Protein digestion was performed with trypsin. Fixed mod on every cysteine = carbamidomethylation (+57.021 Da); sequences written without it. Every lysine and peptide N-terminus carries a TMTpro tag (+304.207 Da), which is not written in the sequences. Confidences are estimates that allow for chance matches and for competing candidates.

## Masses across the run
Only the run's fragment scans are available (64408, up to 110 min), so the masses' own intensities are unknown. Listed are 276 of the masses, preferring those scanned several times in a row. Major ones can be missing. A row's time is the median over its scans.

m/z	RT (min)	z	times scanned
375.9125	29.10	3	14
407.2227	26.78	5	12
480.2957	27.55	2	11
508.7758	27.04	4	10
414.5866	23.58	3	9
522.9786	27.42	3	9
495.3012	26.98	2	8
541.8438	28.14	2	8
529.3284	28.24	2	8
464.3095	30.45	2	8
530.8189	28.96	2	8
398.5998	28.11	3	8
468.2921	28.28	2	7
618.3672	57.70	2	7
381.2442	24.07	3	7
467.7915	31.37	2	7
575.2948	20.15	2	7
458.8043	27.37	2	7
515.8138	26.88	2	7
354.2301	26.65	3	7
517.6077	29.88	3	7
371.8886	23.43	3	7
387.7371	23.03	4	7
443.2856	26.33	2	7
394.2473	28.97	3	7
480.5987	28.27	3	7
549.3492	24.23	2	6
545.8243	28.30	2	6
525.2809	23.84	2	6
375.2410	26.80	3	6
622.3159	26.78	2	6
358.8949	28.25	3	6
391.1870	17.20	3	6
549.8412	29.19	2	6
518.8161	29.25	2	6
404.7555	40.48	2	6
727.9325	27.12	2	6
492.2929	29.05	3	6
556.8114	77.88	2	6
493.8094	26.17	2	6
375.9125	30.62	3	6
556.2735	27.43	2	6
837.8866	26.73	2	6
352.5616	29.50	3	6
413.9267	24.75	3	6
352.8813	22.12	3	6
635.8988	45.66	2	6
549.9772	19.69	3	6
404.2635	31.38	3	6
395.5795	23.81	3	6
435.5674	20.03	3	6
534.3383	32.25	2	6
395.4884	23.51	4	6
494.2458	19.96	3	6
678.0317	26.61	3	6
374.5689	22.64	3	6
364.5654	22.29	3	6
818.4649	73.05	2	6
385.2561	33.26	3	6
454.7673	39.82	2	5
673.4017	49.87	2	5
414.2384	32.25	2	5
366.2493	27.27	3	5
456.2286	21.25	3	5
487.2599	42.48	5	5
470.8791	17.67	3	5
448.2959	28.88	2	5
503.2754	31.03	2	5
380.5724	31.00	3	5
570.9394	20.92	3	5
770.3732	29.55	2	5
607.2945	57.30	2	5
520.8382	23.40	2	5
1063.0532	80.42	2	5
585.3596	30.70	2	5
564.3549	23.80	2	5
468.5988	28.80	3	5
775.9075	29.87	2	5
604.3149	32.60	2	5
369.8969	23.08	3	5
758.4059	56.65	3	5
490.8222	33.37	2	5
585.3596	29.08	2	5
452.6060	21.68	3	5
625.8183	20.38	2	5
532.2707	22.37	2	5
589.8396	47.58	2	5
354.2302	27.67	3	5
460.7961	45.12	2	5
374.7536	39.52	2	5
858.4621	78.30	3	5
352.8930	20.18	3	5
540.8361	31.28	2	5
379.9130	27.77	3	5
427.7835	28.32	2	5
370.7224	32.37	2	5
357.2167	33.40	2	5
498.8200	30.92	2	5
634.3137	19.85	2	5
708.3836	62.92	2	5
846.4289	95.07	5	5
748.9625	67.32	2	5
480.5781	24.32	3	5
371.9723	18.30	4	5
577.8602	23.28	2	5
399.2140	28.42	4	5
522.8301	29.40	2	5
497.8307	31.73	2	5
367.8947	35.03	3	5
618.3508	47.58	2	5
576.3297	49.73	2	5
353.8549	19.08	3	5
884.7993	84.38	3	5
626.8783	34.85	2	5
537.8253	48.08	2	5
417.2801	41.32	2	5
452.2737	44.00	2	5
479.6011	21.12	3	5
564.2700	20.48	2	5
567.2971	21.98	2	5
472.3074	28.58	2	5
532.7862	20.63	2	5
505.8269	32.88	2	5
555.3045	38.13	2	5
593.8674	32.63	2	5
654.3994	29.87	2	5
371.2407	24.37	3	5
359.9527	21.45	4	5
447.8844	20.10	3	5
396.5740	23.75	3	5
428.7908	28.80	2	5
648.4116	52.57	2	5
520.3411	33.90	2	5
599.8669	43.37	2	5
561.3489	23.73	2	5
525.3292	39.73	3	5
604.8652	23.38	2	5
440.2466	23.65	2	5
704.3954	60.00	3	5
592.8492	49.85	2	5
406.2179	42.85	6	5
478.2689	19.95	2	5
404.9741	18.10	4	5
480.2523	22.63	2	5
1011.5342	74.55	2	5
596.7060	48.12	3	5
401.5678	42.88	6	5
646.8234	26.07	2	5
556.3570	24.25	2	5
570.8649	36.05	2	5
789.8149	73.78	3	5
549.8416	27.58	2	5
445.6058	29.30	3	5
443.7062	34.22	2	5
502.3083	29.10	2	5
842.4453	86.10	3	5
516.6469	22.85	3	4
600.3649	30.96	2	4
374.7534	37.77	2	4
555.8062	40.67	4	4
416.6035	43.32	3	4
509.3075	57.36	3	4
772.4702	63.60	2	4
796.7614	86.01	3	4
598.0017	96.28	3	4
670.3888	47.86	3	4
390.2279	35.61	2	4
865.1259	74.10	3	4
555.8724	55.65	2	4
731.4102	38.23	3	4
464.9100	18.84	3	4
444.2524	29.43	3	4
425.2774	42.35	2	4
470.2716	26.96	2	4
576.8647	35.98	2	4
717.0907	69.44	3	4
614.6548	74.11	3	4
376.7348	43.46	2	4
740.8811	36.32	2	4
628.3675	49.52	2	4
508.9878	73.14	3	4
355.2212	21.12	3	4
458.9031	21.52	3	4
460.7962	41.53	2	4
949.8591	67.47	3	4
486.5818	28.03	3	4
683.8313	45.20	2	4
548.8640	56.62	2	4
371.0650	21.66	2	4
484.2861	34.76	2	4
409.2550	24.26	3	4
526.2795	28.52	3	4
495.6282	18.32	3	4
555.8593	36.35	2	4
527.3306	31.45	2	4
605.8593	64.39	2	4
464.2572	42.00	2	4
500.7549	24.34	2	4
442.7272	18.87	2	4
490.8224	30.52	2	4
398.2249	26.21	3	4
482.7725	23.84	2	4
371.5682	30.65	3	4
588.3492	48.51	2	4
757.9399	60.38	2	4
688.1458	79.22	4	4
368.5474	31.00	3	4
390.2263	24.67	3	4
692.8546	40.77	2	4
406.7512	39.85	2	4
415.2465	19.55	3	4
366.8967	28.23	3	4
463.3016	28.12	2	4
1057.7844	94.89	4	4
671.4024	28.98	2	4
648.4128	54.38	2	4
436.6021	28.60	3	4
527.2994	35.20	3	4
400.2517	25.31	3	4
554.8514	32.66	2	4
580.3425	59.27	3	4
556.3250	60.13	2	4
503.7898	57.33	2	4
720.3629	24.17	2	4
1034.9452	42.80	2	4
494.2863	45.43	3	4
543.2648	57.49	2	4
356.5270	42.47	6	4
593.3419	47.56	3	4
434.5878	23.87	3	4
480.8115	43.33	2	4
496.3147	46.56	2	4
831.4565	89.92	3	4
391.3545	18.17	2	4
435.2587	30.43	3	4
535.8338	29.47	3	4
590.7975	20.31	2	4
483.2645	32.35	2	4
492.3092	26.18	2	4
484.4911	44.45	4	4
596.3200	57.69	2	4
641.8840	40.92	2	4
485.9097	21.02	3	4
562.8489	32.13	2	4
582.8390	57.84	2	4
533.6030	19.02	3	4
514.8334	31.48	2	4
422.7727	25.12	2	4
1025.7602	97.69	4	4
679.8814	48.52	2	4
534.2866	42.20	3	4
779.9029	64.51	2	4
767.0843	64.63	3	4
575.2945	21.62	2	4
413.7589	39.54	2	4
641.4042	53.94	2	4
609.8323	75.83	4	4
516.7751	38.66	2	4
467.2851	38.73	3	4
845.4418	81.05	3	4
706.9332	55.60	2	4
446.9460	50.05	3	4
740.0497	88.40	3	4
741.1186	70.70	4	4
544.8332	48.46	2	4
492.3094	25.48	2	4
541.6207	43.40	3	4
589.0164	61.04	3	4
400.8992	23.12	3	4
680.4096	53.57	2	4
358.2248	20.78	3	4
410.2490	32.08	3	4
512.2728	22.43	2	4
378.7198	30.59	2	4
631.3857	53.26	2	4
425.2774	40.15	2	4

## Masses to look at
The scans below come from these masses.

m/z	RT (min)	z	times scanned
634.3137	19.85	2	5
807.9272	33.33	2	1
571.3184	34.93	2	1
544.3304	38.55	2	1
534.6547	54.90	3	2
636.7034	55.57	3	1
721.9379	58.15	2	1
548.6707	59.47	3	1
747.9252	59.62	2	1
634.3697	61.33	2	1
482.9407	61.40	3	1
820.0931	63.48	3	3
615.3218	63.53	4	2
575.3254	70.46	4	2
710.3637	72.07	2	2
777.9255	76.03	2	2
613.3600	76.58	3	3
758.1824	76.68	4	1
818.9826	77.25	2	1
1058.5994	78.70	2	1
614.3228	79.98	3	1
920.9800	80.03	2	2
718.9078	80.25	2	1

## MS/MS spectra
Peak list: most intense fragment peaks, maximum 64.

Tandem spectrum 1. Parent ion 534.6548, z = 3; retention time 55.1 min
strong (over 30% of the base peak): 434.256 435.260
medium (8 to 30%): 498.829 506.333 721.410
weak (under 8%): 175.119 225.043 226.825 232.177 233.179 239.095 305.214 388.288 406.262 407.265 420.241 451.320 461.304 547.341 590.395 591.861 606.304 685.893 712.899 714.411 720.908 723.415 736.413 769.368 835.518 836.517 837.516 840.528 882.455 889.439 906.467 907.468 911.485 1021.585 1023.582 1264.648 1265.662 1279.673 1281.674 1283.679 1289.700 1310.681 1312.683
Rank 1: DADYLIKR (prob. 0.90)
Fragment assignments:
- 175.119: y1
- 305.214: cleaved tag
- 420.241: b1
- 498.829: y5^2
- 547.341: y6-H2O^2
- 590.395: y2-NH3
- 591.861: y7^2
- 606.304: b3
- 769.368: b4
- 882.455: b5

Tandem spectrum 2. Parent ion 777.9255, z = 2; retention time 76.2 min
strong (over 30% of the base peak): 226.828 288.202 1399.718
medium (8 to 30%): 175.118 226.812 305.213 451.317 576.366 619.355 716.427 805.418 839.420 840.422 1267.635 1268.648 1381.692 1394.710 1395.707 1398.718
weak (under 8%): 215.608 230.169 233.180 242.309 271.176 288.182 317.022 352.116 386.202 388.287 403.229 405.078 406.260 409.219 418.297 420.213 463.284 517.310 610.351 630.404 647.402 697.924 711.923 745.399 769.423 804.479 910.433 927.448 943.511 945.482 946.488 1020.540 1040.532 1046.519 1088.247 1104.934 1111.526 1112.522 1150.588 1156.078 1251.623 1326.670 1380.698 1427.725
Rank 1: TGFNDSLLDIR (prob. 0.99)
Fragment assignments:
- 175.118: y1
- 271.176: y2-NH3
- 288.202: y2
- 305.213: cleaved tag
- 386.202: y3-NH3
- 403.229: y3
- 406.260: b1
- 463.284: b2
- 610.351: b3
- 716.427: y6
- 839.420: b5
- 1267.635: b9

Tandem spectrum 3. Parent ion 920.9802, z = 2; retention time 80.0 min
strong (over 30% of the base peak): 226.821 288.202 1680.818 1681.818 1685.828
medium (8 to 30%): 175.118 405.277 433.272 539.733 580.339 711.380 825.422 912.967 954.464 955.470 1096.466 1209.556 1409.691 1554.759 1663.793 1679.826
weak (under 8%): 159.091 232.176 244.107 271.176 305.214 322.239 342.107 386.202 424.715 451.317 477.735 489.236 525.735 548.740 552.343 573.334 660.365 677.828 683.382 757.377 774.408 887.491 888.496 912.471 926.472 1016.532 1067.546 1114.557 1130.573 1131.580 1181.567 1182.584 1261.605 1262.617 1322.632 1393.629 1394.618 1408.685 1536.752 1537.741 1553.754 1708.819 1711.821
Rank 1: QFMNELNSGLDLR (prob. 0.99)
Fragment assignments:
- 175.118: y1
- 271.176: y2-NH3
- 288.202: y2
- 305.214: cleaved tag
- 386.202: y3-NH3
- 405.277: a1
- 433.272: b1
- 552.343: a2
- 573.334: y5
- 580.339: b2
- 660.365: y6
- 683.382: a3
- 711.380: b3
- 757.377: y7-NH3
- 774.408: y7
- 825.422: b4
- 887.491: y8
- 888.496: y8 13C
- 912.471: precursor-NH3^2
- 926.472: a5
- 954.464: b5
- 955.470: b5 13C
- 1016.532: y9
- 1067.546: b6
- 1130.573: y10
- 1261.605: y11
- 1262.617: y11 13C
- 1408.685: y12
- 1553.754: b11

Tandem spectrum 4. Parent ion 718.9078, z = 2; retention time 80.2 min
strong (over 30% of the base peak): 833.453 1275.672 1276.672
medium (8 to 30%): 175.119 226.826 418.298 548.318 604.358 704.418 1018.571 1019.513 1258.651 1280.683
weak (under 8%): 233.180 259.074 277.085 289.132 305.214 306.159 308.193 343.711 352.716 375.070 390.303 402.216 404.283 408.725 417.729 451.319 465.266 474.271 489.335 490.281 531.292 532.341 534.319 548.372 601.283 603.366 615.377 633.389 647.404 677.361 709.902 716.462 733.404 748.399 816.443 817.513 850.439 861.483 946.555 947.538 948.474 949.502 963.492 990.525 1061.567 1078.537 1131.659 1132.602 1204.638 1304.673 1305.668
Rank 1: IADETLALMR (prob. 0.99)
Fragment assignments:
- 175.119: y1
- 289.132: y2-NH3
- 305.214: cleaved tag
- 306.159: y2
- 390.303: a1
- 402.216: y3-NH3
- 418.298: b1
- 489.335: b2
- 490.281: y4
- 603.366: y5
- 604.358: b3
- 704.418: y6
- 709.902: precursor-H2O^2
- 733.404: b4
- 816.443: b5-H2O
- 833.453: y7
- 947.538: b6
- 948.474: y8
- 1018.571: b7
- 1019.513: y9
- 1131.659: b8

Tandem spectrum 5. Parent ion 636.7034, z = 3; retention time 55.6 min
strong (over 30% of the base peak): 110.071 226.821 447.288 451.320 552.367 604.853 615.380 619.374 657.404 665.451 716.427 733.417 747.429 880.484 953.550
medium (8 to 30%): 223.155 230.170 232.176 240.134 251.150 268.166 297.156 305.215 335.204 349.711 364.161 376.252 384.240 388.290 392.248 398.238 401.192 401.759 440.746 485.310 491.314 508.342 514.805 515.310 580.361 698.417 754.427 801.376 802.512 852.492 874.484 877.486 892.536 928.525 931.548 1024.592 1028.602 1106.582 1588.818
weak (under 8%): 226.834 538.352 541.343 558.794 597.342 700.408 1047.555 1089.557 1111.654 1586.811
Rank 1: SVQNFPEHITK (prob. 0.90)
Fragment assignments:
- 110.071: immonium H
- 223.155: int HI-CO
- 251.150: int HI
- 305.215: cleaved tag
- 364.161: int PEH
- 392.248: b1
- 401.759: y4^2
- 451.320: y1
- 491.314: b2
- 514.805: y6^2
- 515.310: y6^2 13C
- 552.367: y2
- 619.374: b3
- 665.451: y3
- 733.417: b4
- 802.512: y4
- 852.492: a5
- 880.484: b5
- 931.548: y5
- 1028.602: y6
- 1089.557: b7-NH3
- 1106.582: b7

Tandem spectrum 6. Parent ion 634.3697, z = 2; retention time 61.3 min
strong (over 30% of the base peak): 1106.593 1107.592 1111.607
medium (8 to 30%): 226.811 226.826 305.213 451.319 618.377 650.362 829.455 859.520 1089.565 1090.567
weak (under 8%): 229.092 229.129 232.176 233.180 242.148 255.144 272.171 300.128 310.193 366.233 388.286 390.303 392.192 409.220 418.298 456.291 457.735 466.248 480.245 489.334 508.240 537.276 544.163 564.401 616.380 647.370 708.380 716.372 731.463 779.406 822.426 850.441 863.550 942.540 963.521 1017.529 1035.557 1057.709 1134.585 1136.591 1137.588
Rank 1: LAELQYAR (prob. 0.99)
Fragment assignments:
- 229.129: y2-NH3
- 305.213: cleaved tag
- 390.303: a1
- 392.192: y3-NH3
- 409.220: y3
- 418.298: b1
- 489.334: b2
- 537.276: y4
- 618.377: b3
- 650.362: y5
- 731.463: b4
- 779.406: y6
- 850.441: y7
- 859.520: b5

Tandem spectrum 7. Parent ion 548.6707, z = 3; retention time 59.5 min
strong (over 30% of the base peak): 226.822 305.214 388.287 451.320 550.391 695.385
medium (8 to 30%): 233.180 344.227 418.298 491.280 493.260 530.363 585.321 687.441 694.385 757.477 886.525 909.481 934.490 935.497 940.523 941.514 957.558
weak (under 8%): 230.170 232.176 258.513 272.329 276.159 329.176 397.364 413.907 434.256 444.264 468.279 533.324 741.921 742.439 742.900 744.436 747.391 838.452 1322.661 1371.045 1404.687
Rank 1: LEPIEAHVK (prob. 0.99)
Fragment assignments:
- 305.214: cleaved tag
- 344.227: y3^2
- 418.298: b1
- 444.264: y5^2
- 451.320: y1
- 550.391: y2
- 687.441: y3
- 757.477: b4
- 886.525: b5
- 957.558: b6

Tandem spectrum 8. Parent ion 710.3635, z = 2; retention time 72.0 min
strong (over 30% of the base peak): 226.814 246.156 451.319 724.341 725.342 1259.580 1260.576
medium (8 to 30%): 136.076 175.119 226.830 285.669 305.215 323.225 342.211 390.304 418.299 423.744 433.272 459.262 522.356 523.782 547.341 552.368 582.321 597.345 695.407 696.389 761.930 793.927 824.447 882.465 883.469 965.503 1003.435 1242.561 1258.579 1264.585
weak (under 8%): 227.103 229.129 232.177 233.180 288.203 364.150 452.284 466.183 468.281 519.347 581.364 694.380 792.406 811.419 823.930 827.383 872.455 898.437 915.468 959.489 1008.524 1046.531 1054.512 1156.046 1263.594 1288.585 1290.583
Rank 1: none found

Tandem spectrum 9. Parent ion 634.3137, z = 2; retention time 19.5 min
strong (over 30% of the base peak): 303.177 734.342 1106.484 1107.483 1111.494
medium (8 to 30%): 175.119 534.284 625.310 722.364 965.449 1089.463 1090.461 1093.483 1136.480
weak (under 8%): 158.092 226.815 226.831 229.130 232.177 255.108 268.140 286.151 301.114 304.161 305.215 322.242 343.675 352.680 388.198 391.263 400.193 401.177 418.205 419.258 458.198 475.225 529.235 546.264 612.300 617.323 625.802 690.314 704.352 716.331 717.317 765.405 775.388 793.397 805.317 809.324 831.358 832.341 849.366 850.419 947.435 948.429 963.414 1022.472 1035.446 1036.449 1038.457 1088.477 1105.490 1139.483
Rank 1: NDTSAGDGAR (prob. 0.99)
Fragment assignments:
- 158.092: y1-NH3
- 175.119: y1
- 229.130: y2-NH3
- 286.151: y3-NH3
- 301.114: int AGDG
- 303.177: y3
- 305.215: cleaved tag
- 391.263: a1
- 400.193: y4-H2O
- 401.177: y4-NH3
- 418.205: y4
- 419.258: b1
- 458.198: y5-NH3
- 475.225: y5
- 529.235: y6-NH3
- 534.284: b2
- 546.264: y6
- 617.323: b3-H2O
- 625.310: precursor-H2O^2
- 625.802: precursor-NH3^2
- 704.352: b4-H2O
- 716.331: y8-H2O
- 717.317: y8-NH3
- 722.364: b4
- 734.342: y8
- 765.405: a5
- 775.388: b5-H2O
- 793.397: b5
- 831.358: y9-H2O
- 832.341: y9-NH3
- 849.366: y9
- 850.419: b6
- 947.435: b7-H2O
- 948.429: b7-NH3
- 965.449: b7
- 1022.472: b8

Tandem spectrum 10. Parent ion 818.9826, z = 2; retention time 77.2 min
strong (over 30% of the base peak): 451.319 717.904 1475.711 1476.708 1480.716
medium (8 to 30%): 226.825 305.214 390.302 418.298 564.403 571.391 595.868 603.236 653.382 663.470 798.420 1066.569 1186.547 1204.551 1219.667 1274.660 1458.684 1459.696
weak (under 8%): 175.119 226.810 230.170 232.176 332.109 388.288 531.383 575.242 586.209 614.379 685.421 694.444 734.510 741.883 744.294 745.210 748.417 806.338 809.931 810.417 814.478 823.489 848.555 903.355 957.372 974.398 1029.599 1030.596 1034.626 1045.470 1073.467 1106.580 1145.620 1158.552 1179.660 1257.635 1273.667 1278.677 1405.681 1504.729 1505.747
Rank 1: IIYEQDLIVAR (prob. 0.99)
Fragment assignments:
- 175.119: y1
- 305.214: cleaved tag
- 390.302: a1
- 418.298: b1
- 531.383: b2
- 571.391: y5
- 694.444: b3
- 814.478: y7
- 823.489: b4
- 1066.569: b6
- 1106.580: y9
- 1179.660: b7
- 1219.667: y10

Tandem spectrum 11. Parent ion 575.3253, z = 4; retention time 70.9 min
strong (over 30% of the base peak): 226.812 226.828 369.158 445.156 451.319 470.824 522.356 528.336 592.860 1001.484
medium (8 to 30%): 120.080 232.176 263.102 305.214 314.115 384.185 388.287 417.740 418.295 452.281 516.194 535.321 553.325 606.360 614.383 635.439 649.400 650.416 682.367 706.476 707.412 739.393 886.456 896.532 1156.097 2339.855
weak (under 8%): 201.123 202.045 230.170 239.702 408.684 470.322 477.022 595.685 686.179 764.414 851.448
Rank 1: FTEGFDIEN[Deamidated]GKK (prob. 0.99)
Fragment assignments:
- 120.080: immonium F
- 263.102: int FD
- 305.214: cleaved tag
- 451.319: y1
- 452.281: b1
- 470.824: y3^2
- 528.336: y4^2
- 535.321: b2-H2O
- 553.325: b2
- 592.860: y5^2
- 649.400: y6^2
- 682.367: b3
- 739.393: b4
- 886.456: b5
- 1001.484: b6

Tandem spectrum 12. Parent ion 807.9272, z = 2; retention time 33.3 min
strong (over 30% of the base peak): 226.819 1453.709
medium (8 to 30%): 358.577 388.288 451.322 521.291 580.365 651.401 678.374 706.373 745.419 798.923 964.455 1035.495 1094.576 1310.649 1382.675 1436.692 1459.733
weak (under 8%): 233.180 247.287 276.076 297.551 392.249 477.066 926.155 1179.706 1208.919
Rank 1: SQ[Deamidated]GQEEAEK (prob. 0.99)
Fragment assignments:
- 392.249: b1
- 451.322: y1
- 521.291: b2
- 580.365: y2
- 651.401: y3
- 678.374: a4
- 706.373: b4
- 798.923: precursor-H2O^2
- 964.455: b6
- 1035.495: b7
- 1094.576: y7

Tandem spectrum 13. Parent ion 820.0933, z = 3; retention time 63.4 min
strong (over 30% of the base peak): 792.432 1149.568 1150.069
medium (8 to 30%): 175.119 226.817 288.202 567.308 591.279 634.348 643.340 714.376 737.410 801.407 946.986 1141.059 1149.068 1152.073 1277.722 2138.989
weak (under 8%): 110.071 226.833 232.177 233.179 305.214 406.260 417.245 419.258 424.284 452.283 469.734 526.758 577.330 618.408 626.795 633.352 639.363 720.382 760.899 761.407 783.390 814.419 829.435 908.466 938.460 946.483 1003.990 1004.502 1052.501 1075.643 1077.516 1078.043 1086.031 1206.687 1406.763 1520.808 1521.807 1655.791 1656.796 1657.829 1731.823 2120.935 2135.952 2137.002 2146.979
Rank 1: FDFSHNEAMKPEEIR (prob. 0.99)
Fragment assignments:
- 110.071: immonium H
- 175.119: y1
- 288.202: y2
- 305.214: cleaved tag
- 417.245: y3
- 424.284: a1
- 452.283: b1
- 469.734: b5^2
- 526.758: b6^2
- 567.308: b2
- 591.279: b7^2
- 626.795: b8^2
- 639.363: y8^2
- 643.340: y5
- 714.376: b3
- 760.899: y10^2
- 761.407: y10^2 13C
- 783.390: b4-H2O
- 801.407: b4
- 814.419: precursor-NH3^3
- 829.435: y11^2
- 908.466: b10^2
- 938.460: b5
- 946.483: y13^2
- 946.986: y13^2 13C
- 1003.990: y14^2
- 1052.501: b6
- 1075.643: y6
- 1077.516: b13-NH3^2
- 1086.031: b13^2
- 1206.687: y7
- 1277.722: y8
- 1406.763: y9
- 1520.808: y10
- 1521.807: y10 13C

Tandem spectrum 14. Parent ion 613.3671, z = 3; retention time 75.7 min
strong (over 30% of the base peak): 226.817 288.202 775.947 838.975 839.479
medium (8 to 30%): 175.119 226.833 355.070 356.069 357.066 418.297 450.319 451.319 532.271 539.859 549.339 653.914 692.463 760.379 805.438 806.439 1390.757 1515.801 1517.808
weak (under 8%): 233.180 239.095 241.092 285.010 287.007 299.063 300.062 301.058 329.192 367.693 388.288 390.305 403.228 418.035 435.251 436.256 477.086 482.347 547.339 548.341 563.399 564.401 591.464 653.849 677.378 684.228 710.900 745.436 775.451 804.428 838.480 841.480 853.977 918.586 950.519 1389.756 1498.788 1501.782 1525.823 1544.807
Rank 1: ILKDLDEDIR (prob. 0.99)
Fragment assignments:
- 175.119: y1
- 288.202: y2
- 390.305: a1
- 403.228: y3
- 418.297: b1
- 482.347: b3^2
- 532.271: y4
- 539.859: b4^2
- 653.914: b6^2
- 710.900: y9^2
- 760.379: y6
- 775.947: b8^2

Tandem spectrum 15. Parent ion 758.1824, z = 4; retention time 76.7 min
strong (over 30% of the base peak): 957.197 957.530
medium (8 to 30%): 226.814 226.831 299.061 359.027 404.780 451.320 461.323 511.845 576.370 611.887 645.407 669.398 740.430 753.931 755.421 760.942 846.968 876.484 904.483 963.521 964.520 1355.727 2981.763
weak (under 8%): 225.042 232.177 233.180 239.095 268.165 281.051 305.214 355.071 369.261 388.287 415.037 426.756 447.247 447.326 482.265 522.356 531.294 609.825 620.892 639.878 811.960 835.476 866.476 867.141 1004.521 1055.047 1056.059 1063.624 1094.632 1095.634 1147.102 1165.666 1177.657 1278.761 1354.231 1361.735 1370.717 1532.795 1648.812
Rank 1: KALTEAN[Deamidated]GDIELAIENMRK (prob. 0.99)
Fragment assignments:
- 305.214: cleaved tag
- 369.261: b1^2
- 404.780: b2^2
- 426.756: y4^2
- 451.320: y1
- 461.323: b3^2
- 482.265: y5-H2O^2
- 511.845: b4^2
- 576.370: b5^2
- 611.887: b6^2
- 639.878: y8^2
- 669.398: b7^2
- 753.931: precursor-NH3^4
- 755.421: b9^2
- 760.942: y10^2
- 811.960: b10^2
- 835.476: y4-NH3
- 846.968: y12^2
- 876.484: b11^2
- 904.483: y13^2
- 964.520: y5-NH3
- 1004.521: y15^2
- 1055.047: y16^2
- 1094.632: y6
- 1095.634: y6 13C
- 1147.102: y18^2
- 1165.666: y7
- 1278.761: y8

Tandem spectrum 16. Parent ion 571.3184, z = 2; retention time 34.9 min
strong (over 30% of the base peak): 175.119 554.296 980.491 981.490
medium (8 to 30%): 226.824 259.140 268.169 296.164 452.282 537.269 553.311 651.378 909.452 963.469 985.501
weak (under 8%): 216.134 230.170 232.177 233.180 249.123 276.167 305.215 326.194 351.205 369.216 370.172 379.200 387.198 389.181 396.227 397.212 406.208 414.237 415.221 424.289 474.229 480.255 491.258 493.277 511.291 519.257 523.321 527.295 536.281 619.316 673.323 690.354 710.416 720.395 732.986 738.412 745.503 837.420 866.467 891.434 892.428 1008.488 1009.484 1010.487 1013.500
Rank 1: FAQSQTR (prob. 0.99)
Fragment assignments:
- 175.119: y1
- 259.140: y2-NH3
- 276.167: y2
- 305.215: cleaved tag
- 387.198: y3-NH3
- 424.289: a1
- 452.282: b1
- 474.229: y4-NH3
- 491.258: y4
- 523.321: b2
- 619.316: y5
- 651.378: b3
- 673.323: y6-NH3
- 690.354: y6
- 710.416: a4
- 720.395: b4-H2O
- 738.412: b4
- 866.467: b5

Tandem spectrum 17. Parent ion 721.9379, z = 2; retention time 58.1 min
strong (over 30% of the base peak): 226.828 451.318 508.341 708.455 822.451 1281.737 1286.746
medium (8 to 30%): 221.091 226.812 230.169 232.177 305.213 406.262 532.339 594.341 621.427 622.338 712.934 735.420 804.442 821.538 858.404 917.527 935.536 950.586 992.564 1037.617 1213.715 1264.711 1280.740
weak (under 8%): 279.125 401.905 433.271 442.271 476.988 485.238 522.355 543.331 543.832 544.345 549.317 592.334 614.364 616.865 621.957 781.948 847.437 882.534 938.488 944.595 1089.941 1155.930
Rank 1: TSELSLGK (prob. 0.99)
Fragment assignments:
- 305.213: cleaved tag
- 406.262: b1
- 451.318: y1
- 508.341: y2
- 594.341: a3
- 621.427: y3
- 622.338: b3
- 708.455: y4
- 712.934: precursor-H2O^2
- 735.420: b4
- 804.442: b5-H2O
- 821.538: y5
- 822.451: b5
- 917.527: b6-H2O
- 935.536: b6
- 950.586: y6
- 992.564: b7
- 1037.617: y7

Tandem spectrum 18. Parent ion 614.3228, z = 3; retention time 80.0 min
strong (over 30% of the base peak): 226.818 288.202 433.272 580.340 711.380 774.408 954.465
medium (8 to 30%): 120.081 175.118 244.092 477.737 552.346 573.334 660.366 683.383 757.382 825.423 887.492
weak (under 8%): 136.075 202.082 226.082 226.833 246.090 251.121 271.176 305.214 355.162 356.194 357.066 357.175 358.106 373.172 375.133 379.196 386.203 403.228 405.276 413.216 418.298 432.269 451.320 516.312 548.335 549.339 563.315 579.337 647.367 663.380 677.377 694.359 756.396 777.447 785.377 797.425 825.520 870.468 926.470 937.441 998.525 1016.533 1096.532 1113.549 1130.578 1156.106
The same neutral mass as scan 3, at another charge and at about the same time. Recurring here: that scan's y1, y2, y5, y6, y7, y8, y9 and y10.
Rank 1: QFMNELNSGLDLR (prob. 0.99)
Fragment assignments:
- 120.081: immonium F
- 175.118: y1
- 202.082: int NS
- 226.082: int NE-H2O
- 244.092: int NE
- 246.090: int MN
- 271.176: y2-NH3
- 288.202: y2
- 305.214: cleaved tag
- 357.175: int NEL
- 373.172: int SGLD
- 375.133: int MNE
- 379.196: y7-NH3^2
- 386.203: y3-NH3
- 403.228: y3
- 405.276: a1
- 433.272: b1
- 516.312: y4
- 552.346: a2
- 563.315: b2-NH3
- 573.334: y5
- 580.340: b2
- 660.366: y6
- 683.383: a3
- 694.359: b3-NH3
- 711.380: b3
- 756.396: y7-H2O
- 757.382: y7-NH3
- 774.408: y7
- 797.425: a4
- 825.423: b4
- 870.468: y8-NH3
- 887.492: y8
- 926.470: a5
- 937.441: b5-NH3
- 954.465: b5
- 998.525: y9-H2O
- 1016.533: y9
- 1113.549: y10-NH3
- 1130.578: y10

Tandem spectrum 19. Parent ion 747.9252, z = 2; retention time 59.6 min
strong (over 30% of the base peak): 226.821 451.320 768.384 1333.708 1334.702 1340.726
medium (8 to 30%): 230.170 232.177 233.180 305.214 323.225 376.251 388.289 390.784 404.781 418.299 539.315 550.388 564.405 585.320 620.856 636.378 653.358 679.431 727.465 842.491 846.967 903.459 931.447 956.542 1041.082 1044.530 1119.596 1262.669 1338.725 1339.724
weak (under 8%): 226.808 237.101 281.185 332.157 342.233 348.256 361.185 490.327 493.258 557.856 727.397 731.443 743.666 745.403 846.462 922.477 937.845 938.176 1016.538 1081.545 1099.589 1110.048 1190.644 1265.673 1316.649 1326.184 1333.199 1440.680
Rank 1: AYNDYLK (prob. 0.99)
Fragment assignments:
- 305.214: cleaved tag
- 348.256: a1
- 376.251: b1
- 451.320: y1
- 539.315: b2
- 564.405: y2
- 653.358: b3
- 727.465: y3
- 768.384: b4
- 842.491: y4
- 931.447: b5
- 956.542: y5
- 1016.538: a6
- 1044.530: b6
- 1119.596: y6

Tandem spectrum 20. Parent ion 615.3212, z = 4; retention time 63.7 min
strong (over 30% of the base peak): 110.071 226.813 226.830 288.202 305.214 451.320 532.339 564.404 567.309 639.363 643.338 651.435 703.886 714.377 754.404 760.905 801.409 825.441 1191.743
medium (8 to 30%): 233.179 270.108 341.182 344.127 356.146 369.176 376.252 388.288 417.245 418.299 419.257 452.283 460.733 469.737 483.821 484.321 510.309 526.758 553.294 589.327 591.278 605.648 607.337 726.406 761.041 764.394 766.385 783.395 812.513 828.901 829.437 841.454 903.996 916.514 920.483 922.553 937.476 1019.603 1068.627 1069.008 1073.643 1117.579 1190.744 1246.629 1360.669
Same neutral mass as scan 13, at another charge and at about the same time. Recurring here: that scan's b6^2, b7^2, y2, y3, y5, y8^2, y10^2 and y11^2.
Rank 1: FDFSHNEAMKPEEIR (prob. 0.99)
Fragment assignments:
- 110.071: immonium H
- 288.202: y2
- 305.214: cleaved tag
- 356.146: int PEE
- 417.245: y3
- 452.283: b1
- 460.733: b5-H2O^2
- 469.737: b5^2
- 526.758: b6^2
- 553.294: y11^3
- 567.309: b2
- 591.278: b7^2
- 639.363: y8^2
- 643.338: y5
- 703.886: y9^2
- 714.377: b3
- 760.905: y10^2
- 783.395: b4-H2O
- 801.409: b4
- 829.437: y11^2
- 937.476: y13-H2O^2

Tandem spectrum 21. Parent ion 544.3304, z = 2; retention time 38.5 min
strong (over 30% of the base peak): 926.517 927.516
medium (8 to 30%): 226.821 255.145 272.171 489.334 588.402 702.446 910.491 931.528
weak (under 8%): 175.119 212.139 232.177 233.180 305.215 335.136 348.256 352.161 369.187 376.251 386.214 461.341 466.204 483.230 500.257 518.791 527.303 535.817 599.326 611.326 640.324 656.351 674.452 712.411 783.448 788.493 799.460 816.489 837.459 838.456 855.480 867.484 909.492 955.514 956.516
Rank 1: ALVNNPR (prob. 0.99)
Fragment assignments:
- 175.119: y1
- 255.145: y2-NH3
- 272.171: y2
- 305.215: cleaved tag
- 348.256: a1
- 369.187: y3-NH3
- 376.251: b1
- 386.214: y3
- 461.341: a2
- 483.230: y4-NH3
- 489.334: b2
- 500.257: y4
- 535.817: precursor-NH3^2
- 588.402: b3
- 599.326: y5
- 674.452: a4
- 702.446: b4
- 712.411: y6
- 788.493: a5
- 799.460: b5-NH3
- 816.489: b5

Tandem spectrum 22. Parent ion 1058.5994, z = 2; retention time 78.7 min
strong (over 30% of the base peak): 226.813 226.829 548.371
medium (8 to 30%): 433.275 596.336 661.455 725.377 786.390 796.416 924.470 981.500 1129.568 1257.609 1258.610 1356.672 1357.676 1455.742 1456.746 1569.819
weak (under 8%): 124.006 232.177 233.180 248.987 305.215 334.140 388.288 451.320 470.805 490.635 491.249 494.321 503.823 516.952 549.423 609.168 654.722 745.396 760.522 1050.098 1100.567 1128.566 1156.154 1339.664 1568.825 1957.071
Rank 1: QYEAQGFEVVIPK (prob. 0.99)
Fragment assignments:
- 305.215: cleaved tag
- 334.140: int GFE
- 433.275: b1
- 451.320: y1
- 548.371: y2
- 596.336: b2
- 661.455: y3
- 725.377: b3
- 760.522: y4
- 796.416: b4
- 924.470: b5
- 981.500: b6
- 1050.098: precursor-NH3^2
- 1100.567: a7
- 1128.566: b7
- 1257.609: b8
- 1339.664: b9-NH3
- 1356.672: b9
- 1455.742: b10
- 1568.825: b11

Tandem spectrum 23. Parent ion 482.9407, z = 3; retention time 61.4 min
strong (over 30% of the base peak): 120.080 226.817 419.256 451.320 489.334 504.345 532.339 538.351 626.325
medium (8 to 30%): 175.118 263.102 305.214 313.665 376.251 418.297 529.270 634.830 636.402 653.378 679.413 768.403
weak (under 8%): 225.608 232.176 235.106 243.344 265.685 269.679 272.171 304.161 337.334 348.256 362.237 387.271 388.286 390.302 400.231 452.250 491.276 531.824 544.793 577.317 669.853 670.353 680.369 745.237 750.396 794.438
Rank 1: GGLFDDSK (prob. 0.99)
Fragment assignments:
- 120.080: immonium F
- 235.106: int FD-CO
- 263.102: int FD
- 269.679: y2^2
- 305.214: cleaved tag
- 362.237: b1
- 419.256: b2
- 451.320: y1
- 504.345: a3
- 532.339: b3
- 538.351: y2
- 653.378: y3
- 679.413: b4
- 750.396: y4-H2O
- 768.403: y4
- 794.438: b5

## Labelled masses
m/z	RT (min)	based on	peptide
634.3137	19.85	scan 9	NDTSAGDGAR
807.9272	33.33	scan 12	SQ[Deamidated]GQEEAEK
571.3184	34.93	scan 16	FAQSQTR
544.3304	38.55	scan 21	ALVNNPR
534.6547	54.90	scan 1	DADYLIKR
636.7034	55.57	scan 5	SVQNFPEHITK
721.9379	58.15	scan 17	TSELSLGK
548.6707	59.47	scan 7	LEPIEAHVK
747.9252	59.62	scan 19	AYNDYLK
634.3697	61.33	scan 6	LAELQYAR
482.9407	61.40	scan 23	GGLFDDSK
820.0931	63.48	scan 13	FDFSHNEAMKPEEIR
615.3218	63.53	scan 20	FDFSHNEAMKPEEIR
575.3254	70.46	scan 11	FTEGFDIEN[Deamidated]GKK
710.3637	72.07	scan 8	not assigned
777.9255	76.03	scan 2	TGFNDSLLDIR
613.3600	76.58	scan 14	ILKDLDEDIR
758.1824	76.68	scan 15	KALTEAN[Deamidated]GDIELAIENMRK
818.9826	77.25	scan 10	IIYEQDLIVAR
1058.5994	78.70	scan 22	QYEAQGFEVVIPK
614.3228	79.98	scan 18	QFMNELNSGLDLR
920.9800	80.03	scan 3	QFMNELNSGLDLR
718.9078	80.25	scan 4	IADETLALMR